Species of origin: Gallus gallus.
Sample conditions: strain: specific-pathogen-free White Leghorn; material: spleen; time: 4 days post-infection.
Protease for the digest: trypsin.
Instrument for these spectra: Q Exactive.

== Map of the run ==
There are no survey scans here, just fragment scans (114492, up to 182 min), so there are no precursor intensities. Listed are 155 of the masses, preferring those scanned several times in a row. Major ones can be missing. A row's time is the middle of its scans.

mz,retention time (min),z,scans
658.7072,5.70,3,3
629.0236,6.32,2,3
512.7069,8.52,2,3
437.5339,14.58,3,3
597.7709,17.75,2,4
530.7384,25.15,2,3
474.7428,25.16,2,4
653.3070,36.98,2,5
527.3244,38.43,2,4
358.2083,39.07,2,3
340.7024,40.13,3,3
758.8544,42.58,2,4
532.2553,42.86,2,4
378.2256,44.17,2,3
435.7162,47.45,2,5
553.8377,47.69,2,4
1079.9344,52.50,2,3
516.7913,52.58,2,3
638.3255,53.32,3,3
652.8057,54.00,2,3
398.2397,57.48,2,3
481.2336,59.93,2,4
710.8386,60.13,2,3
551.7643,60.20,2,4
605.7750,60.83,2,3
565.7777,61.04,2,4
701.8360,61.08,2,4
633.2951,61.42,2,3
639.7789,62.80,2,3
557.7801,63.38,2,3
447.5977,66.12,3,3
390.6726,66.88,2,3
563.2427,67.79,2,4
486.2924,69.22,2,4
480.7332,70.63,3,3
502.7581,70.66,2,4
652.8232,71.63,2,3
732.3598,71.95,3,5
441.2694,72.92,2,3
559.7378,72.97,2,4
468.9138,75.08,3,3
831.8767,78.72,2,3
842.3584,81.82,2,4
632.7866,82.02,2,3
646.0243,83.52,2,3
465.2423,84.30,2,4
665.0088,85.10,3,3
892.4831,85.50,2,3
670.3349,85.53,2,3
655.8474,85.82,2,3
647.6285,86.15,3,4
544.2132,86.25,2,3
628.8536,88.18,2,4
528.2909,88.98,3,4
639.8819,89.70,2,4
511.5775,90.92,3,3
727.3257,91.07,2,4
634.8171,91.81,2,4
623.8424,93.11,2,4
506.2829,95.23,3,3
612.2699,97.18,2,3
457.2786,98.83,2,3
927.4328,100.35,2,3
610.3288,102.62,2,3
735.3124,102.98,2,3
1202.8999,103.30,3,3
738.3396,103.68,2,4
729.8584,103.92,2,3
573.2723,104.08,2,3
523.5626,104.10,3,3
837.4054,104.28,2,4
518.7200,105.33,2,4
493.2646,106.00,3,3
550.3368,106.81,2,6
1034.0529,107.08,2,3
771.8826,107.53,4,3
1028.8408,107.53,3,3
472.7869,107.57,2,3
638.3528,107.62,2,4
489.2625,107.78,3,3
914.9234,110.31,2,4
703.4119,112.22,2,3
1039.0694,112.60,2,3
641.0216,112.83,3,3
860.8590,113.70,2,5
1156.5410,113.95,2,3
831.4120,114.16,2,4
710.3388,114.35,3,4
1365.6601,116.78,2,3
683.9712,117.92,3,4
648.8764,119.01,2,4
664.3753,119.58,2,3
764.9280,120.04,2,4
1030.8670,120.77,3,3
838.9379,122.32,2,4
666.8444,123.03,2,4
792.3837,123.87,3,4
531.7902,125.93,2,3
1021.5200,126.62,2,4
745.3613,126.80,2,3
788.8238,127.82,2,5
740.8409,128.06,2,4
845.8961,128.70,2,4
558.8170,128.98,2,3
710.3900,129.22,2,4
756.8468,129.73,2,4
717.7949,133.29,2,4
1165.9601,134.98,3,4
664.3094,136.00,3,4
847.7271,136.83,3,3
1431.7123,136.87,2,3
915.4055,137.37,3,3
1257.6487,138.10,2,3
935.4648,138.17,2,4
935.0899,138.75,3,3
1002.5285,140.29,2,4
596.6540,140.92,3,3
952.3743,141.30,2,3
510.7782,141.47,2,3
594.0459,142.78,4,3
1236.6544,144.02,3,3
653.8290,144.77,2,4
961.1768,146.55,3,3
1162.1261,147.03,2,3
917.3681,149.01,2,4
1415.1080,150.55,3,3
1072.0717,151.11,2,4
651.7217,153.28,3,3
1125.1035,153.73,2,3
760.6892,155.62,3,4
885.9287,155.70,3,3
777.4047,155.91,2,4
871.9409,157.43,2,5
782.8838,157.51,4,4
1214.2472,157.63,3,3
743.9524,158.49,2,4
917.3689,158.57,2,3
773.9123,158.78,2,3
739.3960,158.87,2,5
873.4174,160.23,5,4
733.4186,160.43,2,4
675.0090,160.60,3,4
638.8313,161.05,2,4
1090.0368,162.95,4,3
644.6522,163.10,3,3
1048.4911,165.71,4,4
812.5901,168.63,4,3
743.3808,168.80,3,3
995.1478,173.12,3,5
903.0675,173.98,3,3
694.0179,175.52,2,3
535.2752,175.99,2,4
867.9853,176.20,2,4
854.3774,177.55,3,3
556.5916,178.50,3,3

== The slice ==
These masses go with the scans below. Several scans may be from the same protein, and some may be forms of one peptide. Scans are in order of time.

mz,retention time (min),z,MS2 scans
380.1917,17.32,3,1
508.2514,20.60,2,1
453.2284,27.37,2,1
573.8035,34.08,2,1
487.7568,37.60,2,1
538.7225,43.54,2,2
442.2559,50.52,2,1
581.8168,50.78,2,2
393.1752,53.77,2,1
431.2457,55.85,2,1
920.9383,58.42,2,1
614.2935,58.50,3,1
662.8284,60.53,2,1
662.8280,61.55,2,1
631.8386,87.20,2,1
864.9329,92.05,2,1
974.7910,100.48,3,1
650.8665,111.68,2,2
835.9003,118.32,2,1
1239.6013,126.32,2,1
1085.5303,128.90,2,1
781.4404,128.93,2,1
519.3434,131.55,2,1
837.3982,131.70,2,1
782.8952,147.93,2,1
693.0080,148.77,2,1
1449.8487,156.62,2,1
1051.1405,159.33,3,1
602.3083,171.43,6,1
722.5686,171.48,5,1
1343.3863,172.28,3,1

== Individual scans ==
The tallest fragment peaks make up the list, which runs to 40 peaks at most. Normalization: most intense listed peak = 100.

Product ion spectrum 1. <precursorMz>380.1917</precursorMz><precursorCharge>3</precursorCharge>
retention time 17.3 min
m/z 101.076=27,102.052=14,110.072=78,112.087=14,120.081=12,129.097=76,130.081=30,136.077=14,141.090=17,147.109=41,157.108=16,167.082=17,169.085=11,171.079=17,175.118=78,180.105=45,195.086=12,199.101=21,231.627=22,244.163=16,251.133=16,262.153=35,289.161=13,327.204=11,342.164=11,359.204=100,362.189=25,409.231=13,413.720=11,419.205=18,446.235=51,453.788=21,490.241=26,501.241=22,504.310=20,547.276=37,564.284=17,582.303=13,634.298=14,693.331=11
Annotated peaks:
359.204  y3
175.118  y1
110.072  imm(H)
446.235  y4
180.105  y3++
262.153  y2
490.241  b5-H2O
362.189  b3-H2O
419.205  b4-H2O
157.108  y1-H2O
112.087  imm(R-NH3)
195.086  int. HG
693.331  b7
Candidates, best first:
  ELHGAGQSPSR (fairly high, 90%)
Source protein: Band 3 anion transport protein (SLC4A1, P15575)

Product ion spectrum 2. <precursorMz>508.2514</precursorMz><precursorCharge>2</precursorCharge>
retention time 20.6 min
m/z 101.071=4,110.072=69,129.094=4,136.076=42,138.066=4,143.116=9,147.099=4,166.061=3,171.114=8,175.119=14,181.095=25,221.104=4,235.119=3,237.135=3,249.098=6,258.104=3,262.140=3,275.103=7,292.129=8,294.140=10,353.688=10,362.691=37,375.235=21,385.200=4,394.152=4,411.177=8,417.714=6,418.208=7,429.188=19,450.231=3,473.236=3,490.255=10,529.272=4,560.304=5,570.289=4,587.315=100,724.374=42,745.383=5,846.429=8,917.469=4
Annotated peaks:
587.315  y5
110.072  imm(H)
136.076  imm(Y)
724.374  y6
362.691  y6++
375.235  y3
429.188  b3
175.119  y1
353.688  y6-H2O++
411.177  b3-H2O
292.129  b2
418.208  y7-NH3++
275.103  b2-NH3
417.714  y7-H2O++
101.071  imm(Q)
570.289  y5-NH3
473.236  y4-NH3
235.119  int. HP
Candidates, best first:
  YQHPDTVR (high, 99%)
Source protein: Band 3 anion transport protein (SLC4A1, P15575)

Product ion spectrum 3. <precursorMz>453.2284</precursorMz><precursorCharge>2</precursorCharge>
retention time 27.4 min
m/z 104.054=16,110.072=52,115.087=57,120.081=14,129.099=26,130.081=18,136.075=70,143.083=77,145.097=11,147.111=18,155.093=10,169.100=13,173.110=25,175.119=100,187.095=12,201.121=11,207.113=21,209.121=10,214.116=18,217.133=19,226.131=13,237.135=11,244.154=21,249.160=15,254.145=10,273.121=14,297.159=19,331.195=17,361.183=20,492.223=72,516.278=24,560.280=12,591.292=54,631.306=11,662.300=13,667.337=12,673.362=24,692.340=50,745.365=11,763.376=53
Annotated peaks:
175.119  y1
143.083  b2
492.223  y4
115.087  a2
591.292  y5
763.376  y7
692.340  y6
361.183  y3
297.159  b4-H2O
214.116  b3
104.054  imm(M)
273.121  y2-NH3
745.365  y7-H2O
201.121  int. TV
Candidates, best first:
  AAATVMADR (high, 99%)
Source protein: Band 3 anion transport protein (SLC4A1, P15575)

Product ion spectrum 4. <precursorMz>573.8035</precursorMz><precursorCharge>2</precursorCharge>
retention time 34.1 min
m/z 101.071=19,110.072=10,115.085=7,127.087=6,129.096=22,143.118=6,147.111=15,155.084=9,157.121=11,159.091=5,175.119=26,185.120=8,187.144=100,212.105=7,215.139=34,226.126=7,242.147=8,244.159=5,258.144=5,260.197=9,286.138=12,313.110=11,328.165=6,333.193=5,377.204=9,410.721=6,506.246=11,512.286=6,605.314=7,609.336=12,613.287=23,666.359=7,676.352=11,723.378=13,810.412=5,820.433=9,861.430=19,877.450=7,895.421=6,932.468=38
Annotated peaks:
187.144  a2
932.468  y9
215.139  b2
861.430  y8
101.071  imm(Q)
147.111  y1
506.246  y4
676.352  y6
377.204  y3
605.314  y5
258.144  y2-H2O
Candidates, best first:
  TLAGQAVETEK (high, 99%)
Source protein: Notchless protein homolog 1 (NLE1, A0A8V1AF68)

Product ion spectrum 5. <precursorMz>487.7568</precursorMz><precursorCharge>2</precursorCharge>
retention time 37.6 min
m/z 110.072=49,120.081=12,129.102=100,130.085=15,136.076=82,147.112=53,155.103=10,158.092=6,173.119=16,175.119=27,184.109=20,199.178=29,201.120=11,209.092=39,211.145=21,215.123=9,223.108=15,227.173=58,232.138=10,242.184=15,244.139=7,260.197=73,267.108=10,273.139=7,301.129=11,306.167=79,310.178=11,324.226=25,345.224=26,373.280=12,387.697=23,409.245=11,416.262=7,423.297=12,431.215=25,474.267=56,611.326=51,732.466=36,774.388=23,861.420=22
Annotated peaks:
136.076  imm(Y)
306.167  y5++
474.267  y4
611.326  y5
110.072  imm(H)
175.119  y1
345.224  y3
431.215  y7++
387.697  y6++
774.388  y6
861.420  y7
301.129  int. YH
267.108  int. HE
232.138  y2
158.092  y1-NH3
Candidates, best first:
  LSYHEIGR (high, 99%)
Source protein: a variant or close relative of Band 3 anion transport protein (SLC4A1, P15575)

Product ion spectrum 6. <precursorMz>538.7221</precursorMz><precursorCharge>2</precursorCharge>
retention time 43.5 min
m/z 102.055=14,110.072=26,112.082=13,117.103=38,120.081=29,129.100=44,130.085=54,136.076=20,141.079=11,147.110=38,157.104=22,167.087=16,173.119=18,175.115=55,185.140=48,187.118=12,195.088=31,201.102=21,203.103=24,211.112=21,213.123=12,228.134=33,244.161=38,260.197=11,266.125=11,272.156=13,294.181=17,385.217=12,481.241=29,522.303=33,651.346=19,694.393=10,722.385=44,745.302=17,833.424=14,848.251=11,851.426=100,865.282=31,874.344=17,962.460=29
Annotated peaks:
130.085  y1-NH3
147.110  y1
120.081  imm(F)
203.103  b2
874.344  y7
294.181  y2
745.302  y6
102.055  imm(E)
Candidates, best first:
  TTEC[Methylthio]SNTFK (high, 99%)
Source protein: WD40 repeat-containing protein SMU1 (SMU1, Q5ZME8)

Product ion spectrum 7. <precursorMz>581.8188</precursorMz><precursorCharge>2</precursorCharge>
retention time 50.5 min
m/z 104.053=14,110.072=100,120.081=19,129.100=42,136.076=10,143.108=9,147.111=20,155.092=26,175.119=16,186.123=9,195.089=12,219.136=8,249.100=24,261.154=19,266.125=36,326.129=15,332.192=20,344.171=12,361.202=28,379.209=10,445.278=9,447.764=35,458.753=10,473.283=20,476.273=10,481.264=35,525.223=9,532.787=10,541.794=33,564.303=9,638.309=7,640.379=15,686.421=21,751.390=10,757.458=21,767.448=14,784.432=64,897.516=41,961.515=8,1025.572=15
Annotated peaks:
110.072  imm(H)
784.432  y7
897.516  y8
266.125  b2
361.202  b3-H2O
249.100  b2-NH3
473.283  y4
175.119  y1
1025.572  y9
379.209  b3
Candidates, best first:
  HQLPVDINAR (high, 99%)
Source protein: Sosondowah ankyrin repeat domain family member C (A0A8V0YKA8)

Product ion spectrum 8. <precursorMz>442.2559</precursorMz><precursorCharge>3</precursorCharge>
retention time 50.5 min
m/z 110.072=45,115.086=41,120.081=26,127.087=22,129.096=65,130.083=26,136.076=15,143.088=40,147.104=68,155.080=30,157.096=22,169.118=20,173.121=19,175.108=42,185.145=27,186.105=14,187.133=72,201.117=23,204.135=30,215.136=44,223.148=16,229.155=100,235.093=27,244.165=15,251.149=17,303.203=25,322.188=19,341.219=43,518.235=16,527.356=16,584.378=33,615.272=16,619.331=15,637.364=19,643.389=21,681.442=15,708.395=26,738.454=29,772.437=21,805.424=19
Annotated peaks: nothing assigned
Candidates, best first: no peptide assigned

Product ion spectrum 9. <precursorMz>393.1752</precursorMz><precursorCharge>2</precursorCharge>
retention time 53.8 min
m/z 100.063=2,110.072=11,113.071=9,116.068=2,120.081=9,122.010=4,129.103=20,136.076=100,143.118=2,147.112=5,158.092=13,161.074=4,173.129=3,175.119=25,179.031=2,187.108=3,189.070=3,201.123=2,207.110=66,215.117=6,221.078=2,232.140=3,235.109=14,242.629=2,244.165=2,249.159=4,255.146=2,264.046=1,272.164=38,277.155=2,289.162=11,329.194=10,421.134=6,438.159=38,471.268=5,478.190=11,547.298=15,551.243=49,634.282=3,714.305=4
Annotated peaks:
136.076  imm(Y)
551.243  y5
438.159  y4
175.119  y1
235.109  b2
158.092  y1-NH3
289.162  y3
421.134  y4-NH3
249.159  int. YL-CO
714.305  y6
232.140  y2
277.155  int. YL
264.046  int. C[Methylthio]GG
Candidates, best first:
  AYLC[Methylthio]GGR (high, 99%)
Source protein: Band 3 anion transport protein (SLC4A1, P15575)

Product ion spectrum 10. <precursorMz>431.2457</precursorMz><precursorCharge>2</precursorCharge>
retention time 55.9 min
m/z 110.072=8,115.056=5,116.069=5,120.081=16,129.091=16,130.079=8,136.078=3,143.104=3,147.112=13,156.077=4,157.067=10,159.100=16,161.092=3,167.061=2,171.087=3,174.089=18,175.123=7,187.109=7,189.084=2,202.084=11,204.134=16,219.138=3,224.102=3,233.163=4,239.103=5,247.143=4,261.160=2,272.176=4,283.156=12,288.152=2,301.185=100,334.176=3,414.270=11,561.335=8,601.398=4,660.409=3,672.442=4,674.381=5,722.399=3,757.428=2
Annotated peaks:
301.185  y3
174.089  a2
204.134  y2
120.081  imm(F)
147.112  y1
414.270  y4
202.084  b2
561.335  y5
187.109  y2-NH3
247.143  int. VF
233.163  int. FL-CO
660.409  y6
334.176  int. SVF
261.160  int. FL
Candidates, best first:
  NSVFLPGK (high, 99%)
Source protein: Band 3 anion transport protein (SLC4A1, P15575)

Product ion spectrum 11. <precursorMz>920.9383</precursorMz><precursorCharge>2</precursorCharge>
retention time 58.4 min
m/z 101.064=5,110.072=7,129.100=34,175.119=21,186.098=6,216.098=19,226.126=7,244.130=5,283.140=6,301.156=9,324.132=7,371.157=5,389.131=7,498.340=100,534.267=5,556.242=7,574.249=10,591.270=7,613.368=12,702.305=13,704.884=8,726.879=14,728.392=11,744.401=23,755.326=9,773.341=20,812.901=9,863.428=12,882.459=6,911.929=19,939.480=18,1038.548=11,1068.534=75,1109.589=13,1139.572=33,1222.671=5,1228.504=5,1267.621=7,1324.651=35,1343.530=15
Annotated peaks:
498.340  y4
1068.534  y9
1324.651  y12
1139.572  y10
175.119  y1
773.341  b8
911.929  parent-H2O++
1343.530  b13
726.879  y13++
702.305  b7
863.428  y16++
613.368  y5
728.392  y6
574.249  b6
755.326  b8-H2O
812.901  y15++
1267.621  y11
389.131  b4
556.242  b6-H2O
1228.504  b12
244.130  int. DK
Candidates, best first:
  DTGDKGQAPQDDDPLLR (high, 99%)
Source protein: Band 3 anion transport protein (SLC4A1, P15575)

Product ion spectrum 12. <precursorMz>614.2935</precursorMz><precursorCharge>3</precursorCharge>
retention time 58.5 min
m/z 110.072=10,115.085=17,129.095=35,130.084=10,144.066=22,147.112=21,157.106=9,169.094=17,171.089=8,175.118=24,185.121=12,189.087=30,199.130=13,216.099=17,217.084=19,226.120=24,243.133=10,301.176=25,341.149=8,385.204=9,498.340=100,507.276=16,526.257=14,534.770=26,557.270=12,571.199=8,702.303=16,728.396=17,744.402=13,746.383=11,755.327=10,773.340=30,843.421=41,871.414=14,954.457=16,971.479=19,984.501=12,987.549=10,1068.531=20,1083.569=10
The same neutral mass as scan 11, in a different charge state and at about the same time. Shared peaks include scan 11's b7, b8, y1, y4, y6 and y9.
Annotated peaks:
498.340  y4
843.421  y7
189.087  a2
773.340  b8
534.770  y9++
175.118  y1
226.120  int. PQ
1068.531  y9
217.084  b2
971.479  y8
728.396  y6
954.457  y8-NH3
702.303  b7
526.257  y9-NH3++
755.327  b8-H2O
157.106  y1-H2O
571.199  int. PQDDD
Candidates, best first:
  DTGDKGQAPQDDDPLLR (high, 99%)
Source protein: Band 3 anion transport protein (SLC4A1, P15575)

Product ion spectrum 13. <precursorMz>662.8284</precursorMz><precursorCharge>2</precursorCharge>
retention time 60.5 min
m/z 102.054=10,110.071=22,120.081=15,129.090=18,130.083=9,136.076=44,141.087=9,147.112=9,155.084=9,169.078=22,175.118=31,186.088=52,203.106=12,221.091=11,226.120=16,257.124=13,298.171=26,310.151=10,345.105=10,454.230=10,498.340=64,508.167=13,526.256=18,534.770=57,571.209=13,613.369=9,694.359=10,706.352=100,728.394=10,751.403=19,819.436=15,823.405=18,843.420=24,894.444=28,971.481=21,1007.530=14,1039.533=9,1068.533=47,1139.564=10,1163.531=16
Against scan 12, the neutral mass is about 516.22 Da lighter. Recurring here: scan 12's y1, y4, y6, y7, y8, y9 and y9++. Shifted by that mass: that scan's b7 to 186.088 (b2 here), b8 to 257.124 (b3 here).
Annotated peaks:
498.340  y4
534.770  y9++
186.088  b2
1068.533  y9
175.118  y1
843.420  y7
971.481  y8
526.256  y9-NH3++
226.120  int. PQ
257.124  b3
728.394  y6
1139.564  y10
613.369  y5
Candidates, best first:
  GQAPQDDDPLLR (high, 99%)
Source protein: Band 3 anion transport protein (SLC4A1, P15575)
Probably mixed in: YGGDDIPSSPYR, charge 2, m/z 663.80; its peaks: b2 221.091, b5 508.167, y6 706.352, y7 819.436, y11 1163.531

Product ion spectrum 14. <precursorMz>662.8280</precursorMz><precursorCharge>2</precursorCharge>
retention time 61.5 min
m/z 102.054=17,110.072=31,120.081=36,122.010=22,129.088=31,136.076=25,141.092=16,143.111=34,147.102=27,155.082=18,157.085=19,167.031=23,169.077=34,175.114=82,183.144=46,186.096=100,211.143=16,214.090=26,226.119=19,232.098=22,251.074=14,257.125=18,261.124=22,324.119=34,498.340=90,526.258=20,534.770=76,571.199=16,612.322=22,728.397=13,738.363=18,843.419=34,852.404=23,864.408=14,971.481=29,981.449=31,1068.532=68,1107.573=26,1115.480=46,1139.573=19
The same precursor as scan 13. The peaks in common include that scan's b3, y4, y6, y7, y8, y9, y9++ and y10.
Annotated peaks:
498.340  y4
534.770  y9++
1068.532  y9
843.419  y7
971.481  y8
526.258  y9-NH3++
1139.573  y10
257.125  b3
571.199  int. PQDDD
728.397  y6
Candidates, best first:
  GQAPQDDDPLLR (high, 99%)
Source protein: Band 3 anion transport protein (SLC4A1, P15575)

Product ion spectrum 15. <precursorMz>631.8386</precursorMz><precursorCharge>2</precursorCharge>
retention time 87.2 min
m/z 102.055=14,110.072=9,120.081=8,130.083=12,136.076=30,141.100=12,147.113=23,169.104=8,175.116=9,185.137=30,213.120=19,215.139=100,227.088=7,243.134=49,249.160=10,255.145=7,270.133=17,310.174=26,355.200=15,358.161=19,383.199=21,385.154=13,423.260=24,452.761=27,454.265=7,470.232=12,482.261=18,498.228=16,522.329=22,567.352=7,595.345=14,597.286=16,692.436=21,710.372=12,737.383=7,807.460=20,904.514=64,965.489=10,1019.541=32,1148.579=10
Annotated peaks:
215.139  a2
904.514  y8
243.134  b2
1019.541  y9
136.076  imm(Y)
452.761  y8++
310.174  y2
423.260  y3
147.113  y1
522.329  y4
692.436  y6
807.460  y7
358.161  b3
482.261  int. PDGIV
595.345  int. PDGIVL
102.055  imm(E)
1148.579  y10
Candidates, best first:
  LEDPDGIVLYK picked at isotope +1 (high, 99%)
Source protein: Transmembrane p24 trafficking protein 7 (TMED7, A0A8V0Y5T8)

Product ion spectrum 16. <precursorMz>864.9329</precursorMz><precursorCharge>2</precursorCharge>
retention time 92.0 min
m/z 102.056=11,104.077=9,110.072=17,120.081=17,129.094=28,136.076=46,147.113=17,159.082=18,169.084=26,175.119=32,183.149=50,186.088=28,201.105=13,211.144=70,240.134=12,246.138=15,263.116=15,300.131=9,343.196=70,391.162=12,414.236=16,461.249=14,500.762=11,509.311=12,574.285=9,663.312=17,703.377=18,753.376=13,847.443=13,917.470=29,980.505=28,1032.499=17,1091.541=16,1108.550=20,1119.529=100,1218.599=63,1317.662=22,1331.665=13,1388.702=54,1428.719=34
Annotated peaks:
1119.529  y11
1218.599  y12
175.119  y1
917.470  y9
186.088  b2
703.377  y7
1032.499  y10
461.249  y5
102.056  imm(E)
300.131  b3
Candidates, best first:
  GQNPLVSDVDLEAAGSR picked at isotope +1 (high, 99%)
Source protein: a variant or close relative of Band 3 anion transport protein (SLC4A1, P15575)

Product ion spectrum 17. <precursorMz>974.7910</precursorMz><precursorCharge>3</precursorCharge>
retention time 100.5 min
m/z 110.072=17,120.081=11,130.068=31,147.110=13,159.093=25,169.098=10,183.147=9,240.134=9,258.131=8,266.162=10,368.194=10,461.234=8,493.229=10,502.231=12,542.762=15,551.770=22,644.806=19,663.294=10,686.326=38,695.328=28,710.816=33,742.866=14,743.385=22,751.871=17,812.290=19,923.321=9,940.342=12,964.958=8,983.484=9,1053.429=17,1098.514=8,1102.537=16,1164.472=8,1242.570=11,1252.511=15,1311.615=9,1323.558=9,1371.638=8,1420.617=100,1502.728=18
Annotated peaks:
1420.617  y13
686.326  b12-H2O++
710.816  y13++
695.328  b12++
159.093  imm(W)
551.770  b10++
644.806  b11++
812.290  y7
1502.728  b13
110.072  imm(H)
1053.429  y9
751.871  b13++
1102.537  b10
542.762  b10-H2O++
1252.511  y11
742.866  b13-H2O++
147.110  y1
940.342  y8
502.231  b9++
368.194  int. PAAQ
663.294  y6
169.098  int. PA
493.229  b9-H2O++
266.162  b2
923.321  y8-NH3
983.484  b18-NH3++
240.134  int. PAA
1323.558  y12
461.234  y4
1164.472  y10-NH3
1371.638  b12-H2O
Candidates, best first:
  HKHPSEAESVWTLPAAQLQC[Methylthio]SDGEQK (high, 99%)
Source protein: Band 3 anion transport protein (SLC4A1, P15575)

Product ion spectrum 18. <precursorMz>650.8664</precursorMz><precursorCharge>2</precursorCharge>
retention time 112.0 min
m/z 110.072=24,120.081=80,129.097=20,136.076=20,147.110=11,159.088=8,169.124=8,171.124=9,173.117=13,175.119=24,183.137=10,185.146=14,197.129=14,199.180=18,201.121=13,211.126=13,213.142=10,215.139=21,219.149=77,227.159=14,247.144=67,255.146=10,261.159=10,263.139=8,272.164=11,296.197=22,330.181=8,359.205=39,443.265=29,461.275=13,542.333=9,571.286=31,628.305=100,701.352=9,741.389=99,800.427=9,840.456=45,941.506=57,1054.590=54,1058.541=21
Annotated peaks:
628.305  y6
741.389  y7
120.081  imm(F)
219.149  a2
247.144  b2
941.506  y9
1054.590  y10
840.456  y8
359.205  y3
571.286  y5
443.265  b4-H2O
175.119  y1
215.139  int. LT
197.129  int. LT-H2O
461.275  b4
201.121  int. TV
255.146  y2-NH3
542.333  b5-H2O
Candidates, best first:
  FVLTVLGPDSPR (high, 99%)
Source protein: Band 3 anion transport protein (SLC4A1, P15575)

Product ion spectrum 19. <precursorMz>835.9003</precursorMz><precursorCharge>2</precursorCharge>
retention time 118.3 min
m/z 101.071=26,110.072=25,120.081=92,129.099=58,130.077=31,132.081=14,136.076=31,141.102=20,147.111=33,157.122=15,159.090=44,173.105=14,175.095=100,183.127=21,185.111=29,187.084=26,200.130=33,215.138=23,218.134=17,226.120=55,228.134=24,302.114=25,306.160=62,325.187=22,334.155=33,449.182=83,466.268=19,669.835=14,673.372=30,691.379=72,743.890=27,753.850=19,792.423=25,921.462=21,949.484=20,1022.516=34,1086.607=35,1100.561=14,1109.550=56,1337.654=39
Annotated peaks:
120.081  imm(F)
449.182  b3
691.379  y6
306.160  a2
1109.550  y10
226.120  int. PQ
159.090  imm(W)
1337.654  y12
1022.516  y9
147.111  y1
334.155  b2
673.372  y6-H2O
101.071  imm(Q)
302.114  int. WD
792.423  y7
921.462  y8
466.268  y4
753.850  y13-NH3++
Candidates, best first:
  FWDLSTETPQFTAK (fairly high, 90%)
Source protein: Notchless protein homolog 1 (NLE1, A0A8V1AF68)

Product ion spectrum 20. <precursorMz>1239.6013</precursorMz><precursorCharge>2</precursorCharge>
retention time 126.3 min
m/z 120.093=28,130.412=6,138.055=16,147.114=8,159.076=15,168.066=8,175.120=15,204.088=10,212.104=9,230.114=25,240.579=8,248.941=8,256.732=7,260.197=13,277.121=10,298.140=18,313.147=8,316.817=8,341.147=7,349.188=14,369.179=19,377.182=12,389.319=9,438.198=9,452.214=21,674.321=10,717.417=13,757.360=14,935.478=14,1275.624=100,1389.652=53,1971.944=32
Annotated peaks:
1275.624  y12
1389.652  y13
1971.944  y19
230.114  b3
369.179  int. PAEA
298.140  int. EPA
159.076  b2
349.188  a4
935.478  y9
260.197  y2
717.417  y7
377.182  b4
674.321  b7
212.104  b3-H2O
147.114  y1
341.147  int. PQD
Candidates, best first:
  TGAFEPAEATINPQDMSGSLAELK picked at isotope +1 (fairly high, 90%)
Source protein: Notchless protein homolog 1 (NLE1, A0A8V1AF68)

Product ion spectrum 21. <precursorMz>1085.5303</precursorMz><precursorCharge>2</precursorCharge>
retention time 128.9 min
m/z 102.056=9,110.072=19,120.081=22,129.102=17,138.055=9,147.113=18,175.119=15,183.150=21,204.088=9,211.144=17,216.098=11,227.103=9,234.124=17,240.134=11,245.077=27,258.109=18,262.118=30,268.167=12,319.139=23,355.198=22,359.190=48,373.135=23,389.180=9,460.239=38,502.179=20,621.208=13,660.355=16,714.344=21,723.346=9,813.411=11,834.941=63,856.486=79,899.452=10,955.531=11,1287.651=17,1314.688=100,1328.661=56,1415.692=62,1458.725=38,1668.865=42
Annotated peaks:
1314.688  y12
856.486  y8
834.941  y16++
359.190  y3
1668.865  y16
460.239  y4
1458.725  y14
245.077  b2
373.135  b4
120.081  imm(F)
355.198  int. PLGS
183.150  int. PL-CO
502.179  b5
258.109  int. EAG
147.113  y1
211.144  int. PL
129.102  y1-H2O
660.355  y6
268.167  int. PLG
955.531  y9
899.452  y17++
389.180  int. GSPF
102.056  imm(E)
227.103  int. EP
Candidates, best first:
  DEAGEPLGSPFDVPVSITPDK (high, 99%)
Source protein: Notchless protein homolog 1 (NLE1, A0A8V1AF68)

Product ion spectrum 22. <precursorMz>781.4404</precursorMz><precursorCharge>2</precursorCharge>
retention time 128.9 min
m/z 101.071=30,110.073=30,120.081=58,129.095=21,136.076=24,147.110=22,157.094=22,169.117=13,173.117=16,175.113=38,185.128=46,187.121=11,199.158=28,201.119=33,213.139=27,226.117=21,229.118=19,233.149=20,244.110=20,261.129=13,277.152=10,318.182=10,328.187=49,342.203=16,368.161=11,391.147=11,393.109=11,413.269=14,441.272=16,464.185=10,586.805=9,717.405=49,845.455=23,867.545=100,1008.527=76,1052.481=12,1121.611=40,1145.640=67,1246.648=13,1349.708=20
Annotated peaks:
1008.527  y8
120.081  imm(F)
328.187  b3
717.405  b6
1121.611  y9
101.071  imm(Q)
136.076  imm(Y)
845.455  y7
1349.708  y11
441.272  b4
342.203  int. LDI
318.182  int. AVF
Candidates, best first:
  VLDIIYQPQAVFR (fairly high, 90%)
Source protein: Notchless protein homolog 1 (NLE1, A0A8V1AF68)

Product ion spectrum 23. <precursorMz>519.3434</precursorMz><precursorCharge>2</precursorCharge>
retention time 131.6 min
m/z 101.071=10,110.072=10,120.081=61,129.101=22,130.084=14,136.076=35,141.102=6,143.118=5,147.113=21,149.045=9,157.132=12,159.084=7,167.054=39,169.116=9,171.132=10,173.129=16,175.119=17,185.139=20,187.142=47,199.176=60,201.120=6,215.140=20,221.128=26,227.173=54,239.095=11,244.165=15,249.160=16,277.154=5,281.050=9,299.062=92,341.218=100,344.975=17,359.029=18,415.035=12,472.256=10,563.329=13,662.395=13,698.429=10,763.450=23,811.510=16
Annotated peaks:
341.218  y3
227.173  b2
129.101  y1-H2O
147.113  y1
811.510  y7
244.165  y2
130.084  y1-NH3
472.256  y4
698.429  y6
Candidates, best first:
  ILLLLMPPK (high, 99%)
Source protein: Band 3 anion transport protein (SLC4A1, P15575)

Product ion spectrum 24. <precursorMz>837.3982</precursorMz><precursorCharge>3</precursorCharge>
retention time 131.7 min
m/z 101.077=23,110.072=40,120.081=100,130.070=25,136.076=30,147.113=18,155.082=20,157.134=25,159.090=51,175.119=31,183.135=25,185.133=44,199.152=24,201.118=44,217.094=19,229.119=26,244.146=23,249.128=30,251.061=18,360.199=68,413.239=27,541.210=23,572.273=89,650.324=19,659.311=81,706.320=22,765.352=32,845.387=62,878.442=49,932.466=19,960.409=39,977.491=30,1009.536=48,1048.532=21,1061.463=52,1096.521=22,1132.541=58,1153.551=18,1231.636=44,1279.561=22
Annotated peaks:
120.081  imm(F)
572.273  y5
659.311  y6
360.199  y3
845.387  y7
1061.463  y9
159.090  imm(W)
1231.636  b12
110.072  imm(H)
960.409  y8
175.119  y1
413.239  b4
229.119  int. ID
157.134  a2
1279.561  y11
155.082  int. PG
Candidates, best first:
  LAIDLPGHADEVFATDWSPDGQR (fairly high, 90%)
Source protein: Notchless protein homolog 1 (NLE1, A0A8V1AF68)

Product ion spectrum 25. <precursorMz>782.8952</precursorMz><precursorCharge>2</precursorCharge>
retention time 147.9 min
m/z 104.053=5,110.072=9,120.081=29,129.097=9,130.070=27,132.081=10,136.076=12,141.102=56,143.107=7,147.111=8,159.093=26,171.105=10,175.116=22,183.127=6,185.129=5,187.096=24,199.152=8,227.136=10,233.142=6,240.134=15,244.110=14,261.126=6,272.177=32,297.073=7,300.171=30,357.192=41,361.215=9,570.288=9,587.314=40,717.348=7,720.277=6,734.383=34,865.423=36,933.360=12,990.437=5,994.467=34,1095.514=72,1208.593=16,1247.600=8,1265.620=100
Annotated peaks:
1265.620  y11
1095.514  y9
357.192  b3
587.314  y5
865.423  y7
734.383  y6
994.467  y8
272.177  a2
300.171  b2
120.081  imm(F)
159.093  imm(W)
175.116  y1
1208.593  y10
244.110  int. WG
570.288  y5-NH3
1247.600  y11-H2O
104.053  imm(M)
Candidates, best first:
  LWGLTEMFPESVR (high, 99%)
Source protein: Mitochondrial import receptor subunit TOM22 homolog (TOMM22, A0A8V0YNP8)

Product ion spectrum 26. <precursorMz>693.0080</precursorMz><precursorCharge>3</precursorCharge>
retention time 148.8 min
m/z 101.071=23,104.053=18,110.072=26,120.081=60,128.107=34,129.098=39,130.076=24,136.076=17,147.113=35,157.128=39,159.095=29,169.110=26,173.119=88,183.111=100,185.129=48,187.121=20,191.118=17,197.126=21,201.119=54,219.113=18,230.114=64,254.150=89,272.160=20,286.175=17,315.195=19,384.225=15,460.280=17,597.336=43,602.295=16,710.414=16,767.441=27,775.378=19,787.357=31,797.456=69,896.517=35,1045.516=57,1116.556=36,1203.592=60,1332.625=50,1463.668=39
Annotated peaks:
183.111  b2-H2O
254.150  b3-H2O
797.456  y7
230.114  int. TQ
1203.592  y11
1045.516  y9
201.119  b2
1332.625  y12
185.129  int. AL
597.336  y5
1463.668  y13
1116.556  y10
896.517  y8
147.113  y1
787.357  y14-H2O++
110.072  imm(H)
101.071  imm(Q)
272.160  b3
104.053  imm(M)
460.280  y4
286.175  int. TAL
710.414  y6
602.295  y11++
Candidates, best first:
  VTALTQMESAC[Methylthio]VSIHEALK (high, 99%)
Source protein: Transmembrane p24 trafficking protein 7 (TMED7, A0A8V0Y5T8)

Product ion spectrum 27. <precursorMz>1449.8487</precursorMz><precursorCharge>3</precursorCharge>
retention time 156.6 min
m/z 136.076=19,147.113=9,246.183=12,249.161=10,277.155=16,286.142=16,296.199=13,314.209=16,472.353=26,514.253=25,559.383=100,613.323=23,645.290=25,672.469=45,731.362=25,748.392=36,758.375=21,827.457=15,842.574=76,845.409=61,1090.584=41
Annotated peaks: nothing assigned
Candidates, best first: no confident match

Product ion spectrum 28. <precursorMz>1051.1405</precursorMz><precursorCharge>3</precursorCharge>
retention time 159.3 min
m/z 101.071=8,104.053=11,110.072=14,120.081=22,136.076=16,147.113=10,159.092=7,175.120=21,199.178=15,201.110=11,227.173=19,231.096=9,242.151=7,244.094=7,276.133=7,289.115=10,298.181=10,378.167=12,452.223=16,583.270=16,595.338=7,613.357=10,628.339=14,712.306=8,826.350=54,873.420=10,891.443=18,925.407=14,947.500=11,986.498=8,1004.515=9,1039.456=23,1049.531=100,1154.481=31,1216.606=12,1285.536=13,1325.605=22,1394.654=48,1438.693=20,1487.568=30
Annotated peaks:
826.350  y6
1154.481  y9
1487.568  y12
1039.456  y8
175.120  y1
227.173  b2
891.443  b8
452.223  y3
583.270  y4
136.076  imm(Y)
199.178  a2
925.407  y7
1285.536  y10
378.167  int. VYD
104.053  imm(M)
289.115  int. SSN
613.357  b6
873.420  b8-H2O
1004.515  b9
101.071  imm(Q)
712.306  y5
244.094  int. NE
242.151  int. LQ
595.338  b6-H2O
Candidates, best first:
  LLASEVYDILQSSNMSDMDNVNEMNYR (high, 99%)
Source protein: Armadillo repeat-containing protein 1 (ARMC1, Q5ZMQ0)

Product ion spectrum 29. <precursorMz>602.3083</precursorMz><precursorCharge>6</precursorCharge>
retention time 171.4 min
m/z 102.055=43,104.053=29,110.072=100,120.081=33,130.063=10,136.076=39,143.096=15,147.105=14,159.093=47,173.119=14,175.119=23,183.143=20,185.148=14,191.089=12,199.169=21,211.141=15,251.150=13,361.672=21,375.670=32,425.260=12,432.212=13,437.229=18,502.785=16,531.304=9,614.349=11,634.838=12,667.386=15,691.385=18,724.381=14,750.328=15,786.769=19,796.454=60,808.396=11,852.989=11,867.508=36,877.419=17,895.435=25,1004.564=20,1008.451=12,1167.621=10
Annotated peaks:
110.072  imm(H)
796.454  y13++
159.093  imm(W)
102.055  imm(E)
136.076  imm(Y)
867.508  y7
104.053  imm(M)
895.435  b7
175.119  y1
1004.564  y8
437.229  b3
691.385  y11++
877.419  b7-H2O
502.785  y8++
667.386  y5
251.150  int. LH
425.260  y3
1008.451  b8-H2O
634.838  y10++
808.396  b6
852.989  y14++
1167.621  y9
531.304  y13+++
Candidates, best first:
  WLHLEESMEPGGAWGSHLPLLTYHSLLELHR (fairly high, 90%)
Source protein: Band 3 anion transport protein (SLC4A1, P15575)

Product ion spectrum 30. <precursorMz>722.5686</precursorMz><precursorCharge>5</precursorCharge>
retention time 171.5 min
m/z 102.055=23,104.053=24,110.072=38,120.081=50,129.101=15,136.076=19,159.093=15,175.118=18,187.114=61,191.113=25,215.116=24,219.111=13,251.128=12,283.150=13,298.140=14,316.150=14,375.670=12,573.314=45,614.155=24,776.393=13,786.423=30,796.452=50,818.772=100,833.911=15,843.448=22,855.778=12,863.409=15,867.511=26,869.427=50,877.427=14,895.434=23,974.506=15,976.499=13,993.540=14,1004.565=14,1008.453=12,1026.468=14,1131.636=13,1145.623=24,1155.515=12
Same neutral mass as scan 29, in a different charge state and at about the same time. Shared peaks include scan 29's b7, y1, y7, y8 and y13++.
Annotated peaks:
818.772  y22+++
796.452  y13++
110.072  imm(H)
786.423  y21+++
867.511  y7
104.053  imm(M)
102.055  imm(E)
895.434  b7
136.076  imm(Y)
175.118  y1
159.093  imm(W)
877.427  b7-H2O
1026.468  b8
1004.565  y8
993.540  y17++
1008.453  b8-H2O
1155.515  b9
Candidates, best first:
  WLHLEESMEPGGAWGSHLPLLTYHSLLELHR (fairly high, 90%)
Source protein: Band 3 anion transport protein (SLC4A1, P15575)

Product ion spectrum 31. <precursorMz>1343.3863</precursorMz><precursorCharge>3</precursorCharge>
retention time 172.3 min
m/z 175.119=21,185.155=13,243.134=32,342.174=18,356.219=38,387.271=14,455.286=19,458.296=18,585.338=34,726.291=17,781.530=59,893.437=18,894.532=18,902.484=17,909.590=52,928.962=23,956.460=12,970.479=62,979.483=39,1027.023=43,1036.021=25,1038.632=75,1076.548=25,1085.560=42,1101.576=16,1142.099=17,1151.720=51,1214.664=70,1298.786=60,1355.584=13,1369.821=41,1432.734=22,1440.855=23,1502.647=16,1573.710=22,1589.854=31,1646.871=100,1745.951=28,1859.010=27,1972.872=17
Annotated peaks:
1646.871  y15
1038.632  y9
1214.664  b11
970.479  b18-H2O++
1298.786  y11
781.530  y7
909.590  y8
1151.720  y10
1027.023  b19-H2O++
1085.560  b20++
1369.821  y12
979.483  b18++
243.134  int. LE
1589.854  y14
1745.951  y16
1859.010  y17
1036.021  b19++
1076.548  b20-H2O++
1440.855  y13
928.962  b17++
175.119  y1
893.437  b16++
1142.099  b21++
1101.576  b10
387.271  y3
Candidates, best first:
  AQLGPQLHQQLPEDTEATLVLVGC[Methylthio]AAFLEQPLLALVR (high, 99%)
Source protein: a variant or close relative of Band 3 anion transport protein (SLC4A1, P15575)

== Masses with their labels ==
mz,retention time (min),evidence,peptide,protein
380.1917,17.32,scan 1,ELHGAGQSPSR,SLC4A1
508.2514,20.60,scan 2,YQHPDTVR,SLC4A1
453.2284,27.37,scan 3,AAATVMADR,SLC4A1
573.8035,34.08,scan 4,TLAGQAVETEK,NLE1
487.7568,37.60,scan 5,LSYHEIGR,a variant or close relative of SLC4A1
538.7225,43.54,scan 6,TTEC[Methylthio]SNTFK,SMU1
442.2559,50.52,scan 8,unknown,-
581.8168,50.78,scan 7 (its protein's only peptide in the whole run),HQLPVDINAR,Sosondowah ankyrin repeat domain family member C (A0A8V0YKA8) (rests on one peptide)
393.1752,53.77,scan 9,AYLC[Methylthio]GGR,SLC4A1
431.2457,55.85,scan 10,NSVFLPGK,SLC4A1
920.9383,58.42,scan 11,DTGDKGQAPQDDDPLLR,SLC4A1
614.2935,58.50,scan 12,DTGDKGQAPQDDDPLLR,SLC4A1
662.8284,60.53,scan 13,GQAPQDDDPLLR,SLC4A1
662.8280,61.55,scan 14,GQAPQDDDPLLR,SLC4A1
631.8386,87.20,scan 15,LEDPDGIVLYK picked at isotope +1,TMED7
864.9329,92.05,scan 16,GQNPLVSDVDLEAAGSR picked at isotope +1,a variant or close relative of SLC4A1
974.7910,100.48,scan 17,HKHPSEAESVWTLPAAQLQC[Methylthio]SDGEQK,SLC4A1
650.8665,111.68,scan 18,FVLTVLGPDSPR,SLC4A1
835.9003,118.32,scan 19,FWDLSTETPQFTAK,NLE1
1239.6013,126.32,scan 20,TGAFEPAEATINPQDMSGSLAELK picked at isotope +1,NLE1
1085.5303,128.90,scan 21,DEAGEPLGSPFDVPVSITPDK,NLE1
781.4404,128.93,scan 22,VLDIIYQPQAVFR,NLE1
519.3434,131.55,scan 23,ILLLLMPPK,SLC4A1
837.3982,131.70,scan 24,LAIDLPGHADEVFATDWSPDGQR,NLE1
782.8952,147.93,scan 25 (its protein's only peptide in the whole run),LWGLTEMFPESVR,TOMM22 (rests on one peptide)
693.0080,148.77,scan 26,VTALTQMESAC[Methylthio]VSIHEALK,TMED7
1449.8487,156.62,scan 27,unknown,-
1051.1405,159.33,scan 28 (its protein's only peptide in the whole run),LLASEVYDILQSSNMSDMDNVNEMNYR,ARMC1 (rests on one peptide)
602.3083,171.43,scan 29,WLHLEESMEPGGAWGSHLPLLTYHSLLELHR,SLC4A1
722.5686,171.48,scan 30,WLHLEESMEPGGAWGSHLPLLTYHSLLELHR,SLC4A1
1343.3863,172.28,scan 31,AQLGPQLHQQLPEDTEATLVLVGC[Methylthio]AAFLEQPLLALVR,a variant or close relative of SLC4A1

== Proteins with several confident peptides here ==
- Scans 1, 2, 3, 5, 9, 10, 11, 12, 13, 14, 16, 17, 18, 23, 29, 30 and 31: 14 peptides of Band 3 anion transport protein (SLC4A1, P15575) or of its close relatives.
- Scans 4, 19, 20, 21, 22 and 24: 6 peptides of Notchless protein homolog 1 (NLE1, A0A8V1AF68). These scans cover residues 85-105, 138-161, 202-215, 365-388 and 510-532 of its 547 residues.
- Scans 15 and 26: 2 peptides of Transmembrane p24 trafficking protein 7 (TMED7, A0A8V0Y5T8). These scans cover residues 211-221 and 275-293 of its 358 residues.